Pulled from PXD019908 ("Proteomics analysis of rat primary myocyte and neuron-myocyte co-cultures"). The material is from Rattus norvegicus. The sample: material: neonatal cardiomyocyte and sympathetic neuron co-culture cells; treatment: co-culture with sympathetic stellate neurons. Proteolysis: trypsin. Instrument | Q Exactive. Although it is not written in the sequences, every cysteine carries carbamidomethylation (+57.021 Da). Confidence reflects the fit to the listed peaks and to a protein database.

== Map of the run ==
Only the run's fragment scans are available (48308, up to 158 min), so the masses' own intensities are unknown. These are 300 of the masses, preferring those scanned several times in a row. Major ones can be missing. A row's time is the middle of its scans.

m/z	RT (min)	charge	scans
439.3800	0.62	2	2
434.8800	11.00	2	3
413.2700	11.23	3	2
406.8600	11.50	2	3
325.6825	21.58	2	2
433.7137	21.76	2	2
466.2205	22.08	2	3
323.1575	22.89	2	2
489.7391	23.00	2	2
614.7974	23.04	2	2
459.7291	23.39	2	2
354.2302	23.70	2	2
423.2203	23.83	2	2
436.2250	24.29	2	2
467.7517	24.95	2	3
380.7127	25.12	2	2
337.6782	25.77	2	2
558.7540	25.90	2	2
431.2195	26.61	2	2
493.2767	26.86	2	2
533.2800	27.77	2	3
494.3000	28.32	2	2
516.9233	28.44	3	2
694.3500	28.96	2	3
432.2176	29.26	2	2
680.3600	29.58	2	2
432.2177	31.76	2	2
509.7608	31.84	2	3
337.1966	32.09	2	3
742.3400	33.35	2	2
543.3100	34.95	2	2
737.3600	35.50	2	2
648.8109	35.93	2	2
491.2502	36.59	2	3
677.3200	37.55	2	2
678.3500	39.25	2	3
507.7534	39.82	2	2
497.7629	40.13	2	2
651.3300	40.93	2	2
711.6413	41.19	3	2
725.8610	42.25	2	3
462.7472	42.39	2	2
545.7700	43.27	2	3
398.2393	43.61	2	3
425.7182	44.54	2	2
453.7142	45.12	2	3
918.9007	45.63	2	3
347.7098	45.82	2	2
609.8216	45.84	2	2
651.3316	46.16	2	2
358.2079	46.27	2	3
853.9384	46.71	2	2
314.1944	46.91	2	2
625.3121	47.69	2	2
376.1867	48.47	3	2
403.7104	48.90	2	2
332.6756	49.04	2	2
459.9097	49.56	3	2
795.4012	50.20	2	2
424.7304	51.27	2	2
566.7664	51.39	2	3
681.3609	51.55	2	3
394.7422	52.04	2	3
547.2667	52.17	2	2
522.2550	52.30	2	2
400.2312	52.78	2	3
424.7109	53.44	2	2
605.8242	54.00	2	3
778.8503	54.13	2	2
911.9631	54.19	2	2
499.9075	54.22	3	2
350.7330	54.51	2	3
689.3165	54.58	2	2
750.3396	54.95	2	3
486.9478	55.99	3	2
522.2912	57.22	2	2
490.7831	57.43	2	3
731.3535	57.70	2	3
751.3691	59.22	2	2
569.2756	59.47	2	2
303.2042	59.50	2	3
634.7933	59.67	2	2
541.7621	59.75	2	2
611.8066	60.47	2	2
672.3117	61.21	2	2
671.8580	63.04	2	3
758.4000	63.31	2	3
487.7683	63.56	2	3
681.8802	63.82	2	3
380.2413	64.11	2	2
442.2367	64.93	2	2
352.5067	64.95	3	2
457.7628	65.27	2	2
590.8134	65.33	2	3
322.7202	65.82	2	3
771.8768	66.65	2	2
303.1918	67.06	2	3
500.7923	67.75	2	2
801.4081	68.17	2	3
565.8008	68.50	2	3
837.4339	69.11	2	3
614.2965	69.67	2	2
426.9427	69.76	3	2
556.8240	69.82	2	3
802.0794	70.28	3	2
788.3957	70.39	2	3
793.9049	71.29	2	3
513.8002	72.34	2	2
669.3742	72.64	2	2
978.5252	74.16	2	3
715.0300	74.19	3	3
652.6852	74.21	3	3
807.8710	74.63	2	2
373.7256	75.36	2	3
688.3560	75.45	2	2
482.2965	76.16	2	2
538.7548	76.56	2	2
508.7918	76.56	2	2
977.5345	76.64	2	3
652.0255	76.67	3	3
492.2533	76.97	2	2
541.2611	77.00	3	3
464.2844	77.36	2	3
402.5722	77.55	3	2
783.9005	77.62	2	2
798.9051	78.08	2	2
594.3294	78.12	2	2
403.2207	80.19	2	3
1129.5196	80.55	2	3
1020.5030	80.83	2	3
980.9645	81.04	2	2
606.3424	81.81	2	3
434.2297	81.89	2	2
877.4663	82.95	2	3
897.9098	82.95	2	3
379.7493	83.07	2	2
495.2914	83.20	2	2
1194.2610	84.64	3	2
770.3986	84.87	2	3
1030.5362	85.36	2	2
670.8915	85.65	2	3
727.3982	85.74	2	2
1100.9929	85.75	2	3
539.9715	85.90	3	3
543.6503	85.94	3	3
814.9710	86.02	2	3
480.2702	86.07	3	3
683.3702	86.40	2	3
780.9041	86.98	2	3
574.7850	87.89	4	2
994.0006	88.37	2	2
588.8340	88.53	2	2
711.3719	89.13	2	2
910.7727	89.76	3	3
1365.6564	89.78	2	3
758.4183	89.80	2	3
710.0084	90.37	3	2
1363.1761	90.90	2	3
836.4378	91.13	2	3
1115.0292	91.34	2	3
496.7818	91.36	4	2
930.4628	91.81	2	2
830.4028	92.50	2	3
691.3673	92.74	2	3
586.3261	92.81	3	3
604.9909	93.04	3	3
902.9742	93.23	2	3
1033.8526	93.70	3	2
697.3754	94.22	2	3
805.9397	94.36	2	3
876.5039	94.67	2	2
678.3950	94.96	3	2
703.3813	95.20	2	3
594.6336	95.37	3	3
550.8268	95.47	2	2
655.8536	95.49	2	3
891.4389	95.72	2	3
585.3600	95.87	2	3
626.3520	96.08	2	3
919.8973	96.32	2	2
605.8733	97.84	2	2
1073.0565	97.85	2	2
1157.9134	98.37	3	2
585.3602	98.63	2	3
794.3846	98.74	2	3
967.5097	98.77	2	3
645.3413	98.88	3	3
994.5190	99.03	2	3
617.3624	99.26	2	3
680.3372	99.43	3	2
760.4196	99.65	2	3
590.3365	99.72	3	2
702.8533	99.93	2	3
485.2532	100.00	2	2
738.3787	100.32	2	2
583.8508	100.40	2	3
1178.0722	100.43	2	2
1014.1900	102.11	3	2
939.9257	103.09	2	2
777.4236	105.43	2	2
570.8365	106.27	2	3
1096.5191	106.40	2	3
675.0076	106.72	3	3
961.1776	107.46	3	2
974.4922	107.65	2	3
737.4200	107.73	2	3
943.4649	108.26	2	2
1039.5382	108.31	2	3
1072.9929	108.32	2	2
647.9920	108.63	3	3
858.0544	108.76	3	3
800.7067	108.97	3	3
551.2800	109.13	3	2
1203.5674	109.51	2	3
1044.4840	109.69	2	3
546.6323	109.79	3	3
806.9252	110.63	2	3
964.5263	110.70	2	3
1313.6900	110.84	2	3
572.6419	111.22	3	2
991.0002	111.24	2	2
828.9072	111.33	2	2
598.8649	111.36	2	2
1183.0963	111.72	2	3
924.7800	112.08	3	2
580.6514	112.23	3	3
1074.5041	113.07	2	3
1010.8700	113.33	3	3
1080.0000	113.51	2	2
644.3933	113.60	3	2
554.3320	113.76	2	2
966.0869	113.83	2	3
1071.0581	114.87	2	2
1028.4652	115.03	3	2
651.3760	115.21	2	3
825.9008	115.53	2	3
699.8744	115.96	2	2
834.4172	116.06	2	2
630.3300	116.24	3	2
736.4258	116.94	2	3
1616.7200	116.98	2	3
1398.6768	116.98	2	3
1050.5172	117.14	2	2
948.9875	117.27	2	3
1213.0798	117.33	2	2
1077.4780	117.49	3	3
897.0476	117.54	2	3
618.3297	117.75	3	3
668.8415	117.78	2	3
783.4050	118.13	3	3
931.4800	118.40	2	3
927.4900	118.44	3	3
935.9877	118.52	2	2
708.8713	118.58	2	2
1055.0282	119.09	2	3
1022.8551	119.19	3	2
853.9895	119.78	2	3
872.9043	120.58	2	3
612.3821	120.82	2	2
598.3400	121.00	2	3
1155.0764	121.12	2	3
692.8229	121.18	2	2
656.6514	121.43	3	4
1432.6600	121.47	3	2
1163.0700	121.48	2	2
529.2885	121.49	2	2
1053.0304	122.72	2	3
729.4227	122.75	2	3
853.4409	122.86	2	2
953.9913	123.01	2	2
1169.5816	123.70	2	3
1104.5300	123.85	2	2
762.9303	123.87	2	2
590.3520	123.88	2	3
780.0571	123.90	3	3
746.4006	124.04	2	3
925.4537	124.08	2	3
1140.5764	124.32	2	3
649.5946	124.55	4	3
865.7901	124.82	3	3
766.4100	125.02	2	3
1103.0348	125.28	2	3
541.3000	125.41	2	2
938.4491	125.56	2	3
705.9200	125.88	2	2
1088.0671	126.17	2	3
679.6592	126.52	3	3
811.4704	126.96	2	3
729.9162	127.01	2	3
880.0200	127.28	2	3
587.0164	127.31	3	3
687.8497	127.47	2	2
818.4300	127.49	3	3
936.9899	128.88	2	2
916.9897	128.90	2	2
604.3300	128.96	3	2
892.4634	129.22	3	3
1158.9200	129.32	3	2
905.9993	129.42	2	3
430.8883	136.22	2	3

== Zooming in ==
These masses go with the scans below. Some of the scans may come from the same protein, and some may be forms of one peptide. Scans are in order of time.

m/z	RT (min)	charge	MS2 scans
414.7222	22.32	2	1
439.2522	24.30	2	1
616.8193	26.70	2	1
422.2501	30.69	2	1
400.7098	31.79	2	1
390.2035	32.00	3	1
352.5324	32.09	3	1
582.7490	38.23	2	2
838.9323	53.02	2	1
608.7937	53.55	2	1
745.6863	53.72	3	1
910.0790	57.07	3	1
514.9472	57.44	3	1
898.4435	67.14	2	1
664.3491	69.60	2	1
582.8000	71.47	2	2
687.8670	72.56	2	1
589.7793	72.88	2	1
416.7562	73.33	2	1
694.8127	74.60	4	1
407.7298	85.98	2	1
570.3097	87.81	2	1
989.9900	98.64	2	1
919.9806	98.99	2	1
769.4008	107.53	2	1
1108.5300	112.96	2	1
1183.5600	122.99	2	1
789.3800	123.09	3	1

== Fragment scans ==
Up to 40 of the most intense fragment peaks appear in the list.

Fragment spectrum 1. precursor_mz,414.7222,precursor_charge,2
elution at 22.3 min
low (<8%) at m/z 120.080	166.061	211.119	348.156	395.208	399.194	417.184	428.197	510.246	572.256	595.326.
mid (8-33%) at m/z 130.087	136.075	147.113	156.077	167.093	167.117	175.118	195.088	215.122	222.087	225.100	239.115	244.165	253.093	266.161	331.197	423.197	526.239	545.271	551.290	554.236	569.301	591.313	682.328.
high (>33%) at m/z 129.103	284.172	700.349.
Matches:
* KMGIDHK	99%
Peak assignments: y1-H2O = 129.103; y2 = 284.172; y6 = 700.349; y5 = 569.301; y2-H2O = 266.161; y1 = 147.113; b6 = 682.328; y1-NH3 = 130.087; y5-H2O = 551.290; internal GIDH = 423.197; b5 = 545.271; y3 = 399.194

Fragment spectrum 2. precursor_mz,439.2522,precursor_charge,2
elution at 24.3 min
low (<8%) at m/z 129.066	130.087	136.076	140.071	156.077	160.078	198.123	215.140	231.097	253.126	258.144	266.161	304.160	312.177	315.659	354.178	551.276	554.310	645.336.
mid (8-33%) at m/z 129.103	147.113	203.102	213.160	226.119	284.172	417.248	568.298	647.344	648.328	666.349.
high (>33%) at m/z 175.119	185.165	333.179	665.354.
Matches:
* VLPQQHR	90%
Peak assignments: y5 = 665.354; a2 = 185.165; y5++ = 333.179; y1 = 175.119; y4 = 568.298; internal PQ = 226.119; b2 = 213.160; y5-NH3 = 648.328; y2 = 312.177; internal PQQ = 354.178; internal PQ-CO = 198.123; y4-NH3 = 551.276

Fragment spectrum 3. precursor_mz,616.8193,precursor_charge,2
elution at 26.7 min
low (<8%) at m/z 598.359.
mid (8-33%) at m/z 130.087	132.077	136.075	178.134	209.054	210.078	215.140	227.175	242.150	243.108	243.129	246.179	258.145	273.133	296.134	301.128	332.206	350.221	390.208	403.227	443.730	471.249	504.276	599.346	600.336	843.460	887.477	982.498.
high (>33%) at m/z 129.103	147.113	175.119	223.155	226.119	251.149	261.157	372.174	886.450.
Matches:
* HLVYESDKNK	65%
Peak assignments: y1-H2O = 129.103; b2 = 251.149; a2 = 223.155; y2 = 261.157; y1 = 147.113; b3-H2O = 332.206; y8 = 982.498; y1-NH3 = 130.087; b3 = 350.221; y4 = 504.276; imm(Y) = 136.075

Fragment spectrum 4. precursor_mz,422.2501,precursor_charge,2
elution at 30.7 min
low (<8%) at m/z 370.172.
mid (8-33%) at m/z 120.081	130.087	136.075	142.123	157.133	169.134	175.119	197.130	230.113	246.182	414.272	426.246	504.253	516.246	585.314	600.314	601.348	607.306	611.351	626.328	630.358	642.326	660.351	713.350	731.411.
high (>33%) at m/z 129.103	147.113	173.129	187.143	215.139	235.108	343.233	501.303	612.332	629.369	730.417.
Matches:
* ITQSAPVK	99%
Peak assignments: y3 = 343.233; y7 = 730.417; y1-H2O = 129.103; y1 = 147.113; a2 = 187.143; y5 = 501.303; b2 = 215.139; y6 = 629.369; y6-NH3 = 612.332; y1-NH3 = 130.087; b2-H2O = 197.130; internal TQ = 230.113; y4 = 414.272; y6-H2O = 611.351; y2 = 246.182

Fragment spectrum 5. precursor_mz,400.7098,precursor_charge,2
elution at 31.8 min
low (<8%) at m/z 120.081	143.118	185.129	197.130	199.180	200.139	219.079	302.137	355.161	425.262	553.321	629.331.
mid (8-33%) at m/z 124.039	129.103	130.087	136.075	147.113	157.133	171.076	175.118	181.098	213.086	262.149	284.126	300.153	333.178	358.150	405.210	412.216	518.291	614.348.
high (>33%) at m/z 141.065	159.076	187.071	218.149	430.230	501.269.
Matches:
* GELAPDAK	99%
Peak assignments: y4 = 430.230; y2 = 218.149; a2 = 159.076; b2 = 187.071; y5 = 501.269; internal APD = 284.126; y6 = 614.348; internal PD = 213.086; y1-H2O = 129.103; y1 = 147.113; y3 = 333.178; b3 = 300.153; internal LA-CO = 157.133; y1-NH3 = 130.087; y4-H2O = 412.216; y2-H2O = 200.139; internal LA = 185.129; internal APDA = 355.161

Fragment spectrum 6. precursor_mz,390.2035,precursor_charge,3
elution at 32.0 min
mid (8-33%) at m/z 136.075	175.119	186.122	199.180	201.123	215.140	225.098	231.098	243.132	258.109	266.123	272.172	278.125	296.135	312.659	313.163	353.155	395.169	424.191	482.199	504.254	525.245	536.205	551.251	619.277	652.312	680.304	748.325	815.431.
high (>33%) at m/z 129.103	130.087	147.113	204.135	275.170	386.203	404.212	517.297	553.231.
Matches:
* ASHQEVLEAGK	99%
Peak assignments: y3 = 275.170; b5 = 553.231; y2 = 204.135; y1-H2O = 129.103; y4 = 404.212; y5 = 517.297; y4-H2O = 386.203; y1 = 147.113; y1-NH3 = 130.087; b6 = 652.312; internal SH = 225.098; b3 = 296.135; b4 = 424.191; y2-H2O = 186.122; internal LE-CO = 215.140; internal LE = 243.132; internal HQ = 266.123; b3-H2O = 278.125; internal HQE = 395.169; internal SHQE = 482.199; internal QE = 258.109; b5-NH3 = 536.205; internal SHQ = 353.155

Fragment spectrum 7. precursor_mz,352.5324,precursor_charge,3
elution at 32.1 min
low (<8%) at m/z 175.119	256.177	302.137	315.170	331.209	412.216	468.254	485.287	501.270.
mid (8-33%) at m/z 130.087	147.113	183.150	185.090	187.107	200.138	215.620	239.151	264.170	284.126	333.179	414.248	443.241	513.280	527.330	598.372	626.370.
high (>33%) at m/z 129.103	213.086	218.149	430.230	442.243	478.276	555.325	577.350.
Compared with scan 5, this peptide measures about 255.17 Da heavier. Shared peaks include scan 5's y1, y2, y3, y4 and y5. Shifted by that mass: scan 5's b2 to 442.243 (b4 here), b3 to 555.325 (b5 here).
Matches:
* VRGELAPDAK	99%
Peak assignments: b4 = 442.243; y2 = 218.149; b5 = 555.325; y1-H2O = 129.103; y4 = 430.230; internal PD = 213.086; a5 = 527.330; y1 = 147.113; a4 = 414.248; y3 = 333.179; internal APD = 284.126; y1-NH3 = 130.087; a6 = 598.372; b2-NH3 = 239.151; y2-H2O = 200.138; b6 = 626.370; y4++ = 215.620; y3-H2O = 315.170; y4-H2O = 412.216; b2 = 256.177; y5 = 501.270

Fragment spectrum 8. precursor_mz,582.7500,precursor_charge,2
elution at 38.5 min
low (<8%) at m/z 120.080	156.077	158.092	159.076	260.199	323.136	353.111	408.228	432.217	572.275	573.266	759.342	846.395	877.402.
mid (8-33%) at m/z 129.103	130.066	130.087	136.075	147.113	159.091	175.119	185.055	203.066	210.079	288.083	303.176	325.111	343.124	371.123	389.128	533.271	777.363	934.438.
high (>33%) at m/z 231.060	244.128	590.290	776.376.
Matches:
* DDGTWGTEQR	99%
Peak assignments: y5 = 590.290; y6 = 776.376; b2 = 231.060; y1 = 175.119; y2 = 303.176; imm(W) = 159.091; b3 = 288.083; a2 = 203.066; y8 = 934.438; y4 = 533.271; b4-H2O = 371.123; b4 = 389.128; y5-H2O = 572.275; y3 = 432.217; y1-NH3 = 158.092; internal GT = 159.076; y7 = 877.402; y5-NH3 = 573.266; y6-NH3 = 759.342

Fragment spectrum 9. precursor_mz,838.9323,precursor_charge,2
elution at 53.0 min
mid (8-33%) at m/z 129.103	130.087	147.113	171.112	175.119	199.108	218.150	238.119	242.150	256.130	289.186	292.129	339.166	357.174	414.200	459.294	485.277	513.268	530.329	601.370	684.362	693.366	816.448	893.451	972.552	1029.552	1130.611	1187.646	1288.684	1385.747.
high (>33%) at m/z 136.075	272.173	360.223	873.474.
Matches:
* AGYPTGTGVGSQAAVAAAK	99%
Peak assignments: imm(Y) = 136.075; y10 = 873.474; y4 = 360.223; y12 = 1029.552; y16++ = 693.366; y14 = 1187.646; internal PT = 199.108; internal AV = 171.112; y1 = 147.113; y2 = 218.150; y1-H2O = 129.103; y5 = 459.294; y3 = 289.186; y16 = 1385.747; internal PTG-H2O = 238.119; y9 = 816.448; internal PTGT = 357.174; internal PTG = 256.130; y13 = 1130.611; internal PTGTGV = 513.268; y15 = 1288.684; y11 = 972.552; y7 = 601.370; y6 = 530.329; y1-NH3 = 130.087; b3 = 292.129; internal PTGTG = 414.200; y16-H2O++ = 684.362; internal AAV = 242.150

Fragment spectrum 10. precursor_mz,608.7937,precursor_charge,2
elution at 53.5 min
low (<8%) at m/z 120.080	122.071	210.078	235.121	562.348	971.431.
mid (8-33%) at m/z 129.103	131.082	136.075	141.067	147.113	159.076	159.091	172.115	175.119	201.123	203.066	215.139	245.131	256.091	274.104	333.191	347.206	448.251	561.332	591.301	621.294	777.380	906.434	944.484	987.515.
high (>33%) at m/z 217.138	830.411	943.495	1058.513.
Matches:
* ASDLD[-18.0106]GDLTATR	45%
* ASDLDGD[-18.0106]LTATR	45%
Positional isomers that this scan does not fully resolve.
Peak assignments, assuming the first: y8 = 830.411; y9 = 943.495; y10 = 1058.513; y1 = 175.119; y5 = 561.332; b3-H2O = 256.091; b3 = 274.104; y4 = 448.251; a2 = 131.082; b2 = 159.076; y3 = 347.206; b2-H2O = 141.067; internal LT = 215.139; internal SD = 203.066

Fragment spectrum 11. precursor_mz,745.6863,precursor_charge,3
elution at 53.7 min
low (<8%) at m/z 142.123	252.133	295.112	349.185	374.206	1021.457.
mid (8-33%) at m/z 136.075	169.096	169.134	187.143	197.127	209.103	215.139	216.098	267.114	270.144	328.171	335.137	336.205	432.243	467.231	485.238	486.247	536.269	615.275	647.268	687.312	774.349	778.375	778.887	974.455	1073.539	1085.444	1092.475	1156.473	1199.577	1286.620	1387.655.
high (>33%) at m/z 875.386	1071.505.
Matches:
* LTMYGNPATSQPVTSSNHSSR	99%
Peak assignments: y10 = 1071.505; y8 = 875.386; b2 = 215.139; b2-H2O = 197.127; b3-H2O = 328.171; y7 = 774.349; imm(Y) = 136.075; a2 = 187.143; y15++ = 778.375; internal PATSQ = 485.238; internal PAT = 270.144; y12 = 1286.620; y10++ = 536.269; internal PA = 169.096; y13 = 1387.655; internal SQ = 216.098; y11 = 1199.577; y9 = 974.455; y6 = 687.312; y4 = 486.247; internal YGN = 335.137; y3 = 349.185; internal PAT-H2O = 252.133; internal MY = 295.112

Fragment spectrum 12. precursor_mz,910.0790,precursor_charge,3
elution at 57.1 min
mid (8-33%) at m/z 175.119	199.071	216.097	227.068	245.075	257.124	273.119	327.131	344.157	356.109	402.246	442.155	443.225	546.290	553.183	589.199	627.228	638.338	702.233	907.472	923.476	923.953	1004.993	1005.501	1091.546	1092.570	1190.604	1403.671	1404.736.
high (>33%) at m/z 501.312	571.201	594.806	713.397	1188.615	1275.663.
Matches:
* EDENTMYSGQAVQSPPSGHPDVQVR	99%
Peak assignments: y11 = 1188.615; y6 = 713.397; y11++ = 594.806; b5-H2O = 571.201; y12 = 1275.663; y4 = 501.312; y10 = 1091.546; y1 = 175.119; b2 = 245.075; internal SGQA = 344.157; b2-H2O = 227.068; internal NT = 216.097; b5 = 589.199; y18++ = 923.476; y19++ iso1 = 1005.501; internal GQA = 257.124; y10++ = 546.290; internal SGQ = 273.119; y3 = 402.246; y12++ = 638.338; b3-H2O = 356.109; y8 = 907.472; y19++ = 1004.993; b6-H2O = 702.233

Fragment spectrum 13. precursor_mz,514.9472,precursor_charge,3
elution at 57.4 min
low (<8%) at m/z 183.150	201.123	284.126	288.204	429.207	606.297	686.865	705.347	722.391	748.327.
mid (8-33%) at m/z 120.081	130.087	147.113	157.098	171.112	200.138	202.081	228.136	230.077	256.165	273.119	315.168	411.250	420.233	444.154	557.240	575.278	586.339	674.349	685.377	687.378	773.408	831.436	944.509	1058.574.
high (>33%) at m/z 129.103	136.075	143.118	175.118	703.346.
Matches:
* VASNLNLKPGECLK	99%
Peak assignments: y6 = 703.346; y1-H2O = 129.103; a2 = 143.118; internal SN = 202.081; y7 = 831.436; b2 = 171.112; y1 = 147.113; internal NL = 228.136; y9 = 1058.574; y1-NH3 = 130.087; internal SNL = 315.168; internal PGEC = 444.154; internal ASN = 273.119; internal PGECL = 557.240; y8 = 944.509; internal NL-CO = 200.138; y10++ = 586.339; y3 = 420.233; internal SNLN = 429.207; y13++ = 722.391; y12++ = 686.865; y5 = 606.297; internal PGE = 284.126

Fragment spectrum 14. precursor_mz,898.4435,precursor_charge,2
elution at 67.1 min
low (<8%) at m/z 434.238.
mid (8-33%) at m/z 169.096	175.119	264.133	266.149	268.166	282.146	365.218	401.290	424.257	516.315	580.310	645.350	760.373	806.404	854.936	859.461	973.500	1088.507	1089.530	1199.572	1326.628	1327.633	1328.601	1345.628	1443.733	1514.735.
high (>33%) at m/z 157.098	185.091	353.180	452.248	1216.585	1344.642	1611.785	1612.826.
Matches:
* SPPAVQQDNVDEDLIR	99%
Peak assignments: a2 = 157.098; y14 = 1611.785; y11 = 1344.642; b4 = 353.180; b2 = 185.091; b5 = 452.248; y10 = 1216.585; y8 = 973.500; y5 = 645.350; y9 = 1088.507; b3 = 282.146; y3 = 401.290; y15++ = 854.936; y12 = 1443.733; y11-NH3 = 1327.633; internal PA = 169.096; y1 = 175.119; y6 = 760.373; y13 = 1514.735; b3-H2O = 264.133; y10-NH3 = 1199.572; a5 = 424.257; internal PPAV = 365.218; internal PAV = 268.166; internal PPA = 266.149; b6 = 580.310; y11-H2O = 1326.628; y4 = 516.315; y14++ = 806.404; y7 = 859.461; b5-H2O = 434.238

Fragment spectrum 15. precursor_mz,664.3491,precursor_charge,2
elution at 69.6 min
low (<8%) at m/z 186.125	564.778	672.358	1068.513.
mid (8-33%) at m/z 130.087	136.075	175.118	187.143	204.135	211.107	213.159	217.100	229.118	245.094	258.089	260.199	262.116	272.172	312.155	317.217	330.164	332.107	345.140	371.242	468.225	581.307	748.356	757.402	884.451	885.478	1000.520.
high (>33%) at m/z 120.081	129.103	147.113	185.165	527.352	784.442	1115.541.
Matches:
* IVDDTPCPLLGK	99%
Peak assignments: a2 = 185.165; y7 = 784.442; y10 = 1115.541; y5 = 527.352; y1 = 147.113; y1-H2O = 129.103; b2 = 213.159; internal PC = 258.089; y2 = 204.135; y8 = 885.478; y1-NH3 = 130.087; internal PCPL = 468.225; y3 = 317.217; internal DDT = 332.107; y9 = 1000.520; y2-H2O = 186.125

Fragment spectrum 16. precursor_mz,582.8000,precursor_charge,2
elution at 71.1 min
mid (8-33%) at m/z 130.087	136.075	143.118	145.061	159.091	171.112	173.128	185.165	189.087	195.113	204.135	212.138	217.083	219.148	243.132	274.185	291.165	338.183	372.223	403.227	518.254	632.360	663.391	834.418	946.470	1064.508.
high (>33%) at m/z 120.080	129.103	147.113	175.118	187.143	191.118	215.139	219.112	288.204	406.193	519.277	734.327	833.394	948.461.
Matches:
* AFIVTDDDIR	99%
Peak assignments: imm(F) = 120.080; y2 = 288.204; a2 = 191.118; b2 = 219.112; y7 = 833.394; y1 = 175.118; y6 = 734.327; y8 = 946.470; y3 = 403.227; y4 = 518.254

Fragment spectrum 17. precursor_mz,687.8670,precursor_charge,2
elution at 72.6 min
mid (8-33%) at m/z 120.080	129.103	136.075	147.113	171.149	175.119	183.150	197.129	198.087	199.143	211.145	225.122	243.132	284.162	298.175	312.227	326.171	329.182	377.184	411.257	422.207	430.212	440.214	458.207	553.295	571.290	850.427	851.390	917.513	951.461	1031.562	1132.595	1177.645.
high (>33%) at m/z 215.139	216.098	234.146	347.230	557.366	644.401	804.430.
Matches:
* ELTNICSPIISK	99%
Peak assignments: y7 = 804.430; a2 = 215.139; y2 = 234.146; internal TN = 216.098; y6 = 644.401; y5 = 557.366; y3 = 347.230; b2 = 243.132; y8 = 917.513; b3-H2O = 326.171; internal ICSP = 458.207; y1 = 147.113; y1-H2O = 129.103; y9 = 1031.562; b2-H2O = 225.122; y10 = 1132.595; b4-H2O = 440.214; b5-H2O = 553.295; internal LTN = 329.182; internal PI = 211.145; internal SPI = 298.175; internal PI-CO = 183.150; internal TN-H2O = 198.087

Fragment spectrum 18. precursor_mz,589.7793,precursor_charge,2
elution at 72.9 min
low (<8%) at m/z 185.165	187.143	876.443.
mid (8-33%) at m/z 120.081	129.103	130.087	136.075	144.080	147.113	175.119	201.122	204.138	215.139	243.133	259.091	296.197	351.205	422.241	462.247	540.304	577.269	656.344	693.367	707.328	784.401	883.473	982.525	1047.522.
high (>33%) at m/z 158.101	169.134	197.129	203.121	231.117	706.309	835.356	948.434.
Matches:
* MVLEEDWTR	99%
Peak assignments: a2 = 203.121; y7 = 948.434; y6 = 835.356; b2 = 231.117; y5 = 706.309; y3 = 462.247; y1 = 175.119; internal LE-CO = 215.139; y4 = 577.269; y8 = 1047.522; internal EE = 259.091; internal LE = 243.133
Probably co-isolated: VPVVQAYAFGK (2+), giving y1 = 147.113; b2 = 197.129; b3 = 296.197; y3 = 351.205; y4 = 422.241; y6 = 656.344; y7 = 784.401

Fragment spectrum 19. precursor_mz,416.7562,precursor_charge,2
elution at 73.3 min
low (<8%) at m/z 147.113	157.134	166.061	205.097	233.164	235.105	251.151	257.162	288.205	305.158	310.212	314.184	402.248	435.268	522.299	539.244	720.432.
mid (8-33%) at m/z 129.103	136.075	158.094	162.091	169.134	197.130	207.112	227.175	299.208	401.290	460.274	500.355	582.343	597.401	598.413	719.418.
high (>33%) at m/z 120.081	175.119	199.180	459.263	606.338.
Matches:
* LLFGAGVR	99%
Peak assignments: y6 = 606.338; imm(F) = 120.081; a2 = 199.180; y5 = 459.263; y1 = 175.119; b2 = 227.175; y7 = 719.418; y1-NH3 = 158.094; y4 = 402.248; internal FG = 205.097; y3-NH3 = 314.184; y2-NH3 = 257.162

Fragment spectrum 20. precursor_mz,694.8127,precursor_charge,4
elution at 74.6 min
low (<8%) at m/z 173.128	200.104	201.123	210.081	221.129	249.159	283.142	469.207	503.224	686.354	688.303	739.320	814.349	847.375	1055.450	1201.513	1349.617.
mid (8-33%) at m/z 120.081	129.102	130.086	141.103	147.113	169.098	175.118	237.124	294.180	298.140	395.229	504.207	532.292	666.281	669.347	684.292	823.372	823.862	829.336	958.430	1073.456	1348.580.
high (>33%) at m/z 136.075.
Matches:
* QATYGYYLGNPAEFQDSSDHHTFK	99%
Peak assignments: imm(Y) = 136.075; imm(F) = 120.081; y1-H2O = 129.102; b6-H2O = 666.281; y1 = 147.113; y14++ = 823.372; internal PAE = 298.140; internal PA = 169.098; b7-H2O = 829.336; y5 = 669.347; internal PA-CO = 141.103; b6 = 684.292; y1-NH3 = 130.086; y11 = 1348.580; y9 = 1073.456; b5-NH3 = 504.207; y2 = 294.180; y8 = 958.430; y3 = 395.229; y4 = 532.292; b7 = 847.375; y14-H2O++ = 814.349; y9-H2O = 1055.450; b2 = 200.104; b5-H2O = 503.224; b3-H2O = 283.142; y12++ = 739.320; y10 = 1201.513

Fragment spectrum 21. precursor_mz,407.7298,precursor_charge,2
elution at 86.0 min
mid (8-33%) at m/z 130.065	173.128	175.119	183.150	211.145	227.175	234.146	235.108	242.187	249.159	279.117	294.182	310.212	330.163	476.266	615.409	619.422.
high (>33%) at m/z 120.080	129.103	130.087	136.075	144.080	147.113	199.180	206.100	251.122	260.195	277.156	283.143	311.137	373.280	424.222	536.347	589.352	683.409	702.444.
Matches: no confident match

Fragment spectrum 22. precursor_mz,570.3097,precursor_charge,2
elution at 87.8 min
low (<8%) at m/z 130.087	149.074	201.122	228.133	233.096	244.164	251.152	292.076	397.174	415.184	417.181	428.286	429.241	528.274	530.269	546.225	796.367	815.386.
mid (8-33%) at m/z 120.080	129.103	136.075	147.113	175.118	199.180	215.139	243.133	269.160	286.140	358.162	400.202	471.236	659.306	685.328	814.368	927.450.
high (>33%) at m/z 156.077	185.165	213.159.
Matches: none found

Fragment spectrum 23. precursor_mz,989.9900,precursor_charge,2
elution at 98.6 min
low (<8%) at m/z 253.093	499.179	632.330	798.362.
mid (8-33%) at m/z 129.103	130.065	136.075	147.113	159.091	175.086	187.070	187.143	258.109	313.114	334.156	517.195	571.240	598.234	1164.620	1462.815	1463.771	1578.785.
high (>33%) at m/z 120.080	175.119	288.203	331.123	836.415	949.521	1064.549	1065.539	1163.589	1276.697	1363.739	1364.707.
Matches:
* GEAGSDVSLVDLGFQTDLR	99%
Peak assignments: y12 = 1363.739; y2 = 288.203; y9 = 1064.549; y10 = 1163.589; y7 = 836.415; y8 = 949.521; y1 = 175.119; imm(F) = 120.080; y11 = 1276.697; internal AGSD = 331.123; b2 = 187.070; y13 = 1462.815; b6 = 517.195; b3 = 258.109; y5 = 632.330; b9-H2O = 798.362; b6-H2O = 499.179

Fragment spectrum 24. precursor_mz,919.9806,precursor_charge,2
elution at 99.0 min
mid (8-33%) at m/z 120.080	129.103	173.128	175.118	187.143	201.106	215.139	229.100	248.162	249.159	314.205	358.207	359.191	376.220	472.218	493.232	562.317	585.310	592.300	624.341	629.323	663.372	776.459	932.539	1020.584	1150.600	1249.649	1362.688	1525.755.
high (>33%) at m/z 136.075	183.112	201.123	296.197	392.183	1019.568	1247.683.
Matches:
* VTLYDPMSGVLTSVQTK	99%
Peak assignments: b3-H2O = 296.197; y12 = 1247.683; b2-H2O = 183.112; b2 = 201.123; internal LYD = 392.183; imm(Y) = 136.075; y10 = 1019.568; y13 = 1362.688; y6 = 663.372; y7 = 776.459; internal TL = 215.139; y9 = 932.539; a2 = 173.128; y1-H2O = 129.103; y5 = 562.317; internal TL-CO = 187.143; y14 = 1525.755; internal TLYD = 493.232; y3 = 376.220; b3 = 314.205; y12++ = 624.341; y11 = 1150.600; internal PM-CO = 201.106; y2 = 248.162; b5 = 592.300; internal PM = 229.100; y3-H2O = 358.207; internal PMSGV = 472.218; y3-NH3 = 359.191; internal PMSGVL = 585.310

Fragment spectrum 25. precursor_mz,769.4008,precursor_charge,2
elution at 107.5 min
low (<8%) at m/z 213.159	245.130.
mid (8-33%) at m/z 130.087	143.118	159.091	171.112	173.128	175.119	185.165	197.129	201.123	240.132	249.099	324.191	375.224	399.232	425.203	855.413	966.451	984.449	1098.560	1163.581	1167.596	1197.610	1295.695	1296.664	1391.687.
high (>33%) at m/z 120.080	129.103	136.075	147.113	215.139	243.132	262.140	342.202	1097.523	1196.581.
Matches:
* EIVVLETLEDIDK, carrying a sodium ion in place of a proton (+21.982 Da) at an undetermined site	90%
Peak assignments: a2 = 215.139; b2 = 243.132; y1 = 147.113; y10 = 1196.581; y9 = 1097.523; y1-H2O = 129.103; y2 = 262.140; b3 = 342.202; y8 = 984.449; y1-NH3 = 130.087; b10 = 1163.581; y11 = 1295.695; y7 = 855.413; internal IV-CO = 185.165; b12 = 1391.687; y8-H2O = 966.451; b3-H2O = 324.191; y3 = 375.224; internal IV = 213.159

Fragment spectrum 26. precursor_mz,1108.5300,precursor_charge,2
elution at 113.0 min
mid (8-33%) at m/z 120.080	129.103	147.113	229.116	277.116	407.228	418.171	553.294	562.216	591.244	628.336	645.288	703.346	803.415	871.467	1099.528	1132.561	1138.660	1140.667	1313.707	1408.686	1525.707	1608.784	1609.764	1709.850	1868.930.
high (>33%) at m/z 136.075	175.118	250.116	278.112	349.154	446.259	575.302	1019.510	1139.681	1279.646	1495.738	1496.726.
Matches:
* NYASATLSEFLSEEVEAEVK	99%
Peak assignments: b2 = 278.112; a2 = 250.116; b3 = 349.154; imm(Y) = 136.075; y4 = 446.259; y13 = 1495.738; y5 = 575.302; y11 = 1279.646; y15 = 1709.850; y1-H2O = 129.103; imm(F) = 120.080; b4-H2O = 418.171; precursor-H2O++ = 1099.528; y10 = 1132.561; y1 = 147.113; y7 = 803.415; y12 = 1408.686; b7-H2O = 703.346; y14 = 1608.784; internal EV = 229.116; b6-NH3 = 591.244

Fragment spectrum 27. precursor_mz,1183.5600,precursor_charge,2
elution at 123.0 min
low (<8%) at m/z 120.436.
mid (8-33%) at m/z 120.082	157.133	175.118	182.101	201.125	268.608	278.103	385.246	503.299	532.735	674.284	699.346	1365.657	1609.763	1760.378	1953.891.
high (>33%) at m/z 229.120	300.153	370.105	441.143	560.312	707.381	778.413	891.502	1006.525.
Matches:
* LDAITDEENDMLDLAFGLTNR	99%
Peak assignments: y9 = 1006.525; b3 = 300.153; y6 = 707.381; y5 = 560.312; b2 = 229.120; y7 = 778.413; y8 = 891.502; y17 = 1953.891; y12 = 1365.657; y4 = 503.299; a2 = 201.125; imm(F) = 120.082; y1 = 175.118

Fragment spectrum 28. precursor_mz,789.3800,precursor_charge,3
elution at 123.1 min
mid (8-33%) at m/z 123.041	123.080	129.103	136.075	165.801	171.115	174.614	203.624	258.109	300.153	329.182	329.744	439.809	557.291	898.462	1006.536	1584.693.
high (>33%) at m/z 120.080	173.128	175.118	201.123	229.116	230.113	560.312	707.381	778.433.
The same neutral mass as scan 27, at another charge and at about the same time. Shared peaks include that scan's b2, b3, y1, y5, y6 and y9.
Matches:
* LDAITDEENDMLDLAFGLTNR	90%
Peak assignments: imm(F) = 120.080; y6 = 707.381; y5 = 560.312; b2 = 229.116; a2 = 201.123; y1 = 175.118; y9 = 1006.536; internal LTN = 329.182; b3 = 300.153

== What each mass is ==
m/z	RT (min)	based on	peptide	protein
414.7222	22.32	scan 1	KMGIDHK	Rtcb
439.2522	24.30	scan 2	VLPQQHR	Nedd4
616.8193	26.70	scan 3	HLVYESDKNK (uncertain)	Rcn1, if the peptide is right
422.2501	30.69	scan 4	ITQSAPVK	Yap1
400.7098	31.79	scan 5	GELAPDAK	Lgals1
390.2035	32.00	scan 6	ASHQEVLEAGK	Pnp
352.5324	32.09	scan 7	VRGELAPDAK	Lgals1
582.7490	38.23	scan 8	DDGTWGTEQR	Lgals1
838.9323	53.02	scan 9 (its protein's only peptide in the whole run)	AGYPTGTGVGSQAAVAAAK	Eln (rests on one peptide)
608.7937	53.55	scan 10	ASDLD[-18.0106]GDLTATR (site uncertain)	Rcn1
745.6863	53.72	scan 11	LTMYGNPATSQPVTSSNHSSR	Nedd4
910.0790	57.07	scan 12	EDENTMYSGQAVQSPPSGHPDVQVR	a variant or close relative of Nedd4
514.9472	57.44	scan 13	VASNLNLKPGECLK	Lgals1
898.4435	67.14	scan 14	SPPAVQQDNVDEDLIR	Uba1
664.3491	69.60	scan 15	IVDDTPCPLLGK	Slc44a2
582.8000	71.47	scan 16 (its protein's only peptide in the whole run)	AFIVTDDDIR	RCG46680, isoform CRA_b (A6IY09) (rests on one peptide)
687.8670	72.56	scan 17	ELTNICSPIISK	Hspa4
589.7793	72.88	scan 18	MVLEEDWTR	Pofut2
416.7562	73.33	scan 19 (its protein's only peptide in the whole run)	LLFGAGVR	Tsr2 (rests on one peptide)
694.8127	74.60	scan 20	QATYGYYLGNPAEFQDSSDHHTFK	Rcn1
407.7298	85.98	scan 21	unassigned	-
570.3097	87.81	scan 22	unassigned	-
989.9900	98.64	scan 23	GEAGSDVSLVDLGFQTDLR	Slc44a2
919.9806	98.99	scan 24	VTLYDPMSGVLTSVQTK	Nedd4
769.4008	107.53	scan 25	EIVVLETLEDIDK with a sodium ion in place of a proton (+21.982 Da); the site is not settled	Rcn1
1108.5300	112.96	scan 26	NYASATLSEFLSEEVEAEVK	Nop58
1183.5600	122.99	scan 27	LDAITDEENDMLDLAFGLTNR	Fdx1
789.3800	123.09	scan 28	LDAITDEENDMLDLAFGLTNR	Fdx1

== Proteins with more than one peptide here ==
- Scans 2, 11, 12 and 24: 4 peptides of E3 ubiquitin-protein ligase NEDD4 (Nedd4, Q62940) or of its close relatives.
- Scans 5, 7, 8 and 13: 4 peptides of Galectin-1 (Lgals1, P11762). These scans cover residues 6-29 and 65-74 of its 135 residues.
- Scans 10, 20 and 25: 3 peptides of Reticulocalbin-1 (Rcn1, D3ZUB0). These scans cover residues 136-159, 171-182 and 199-211 of its 325 residues. Scan 3 may belong here too.
- Scans 15 and 23: 2 peptides of Choline transporter-like protein 2 (Slc44a2, B4F795). These scans cover residues 288-306 and 395-406 of its 705 residues.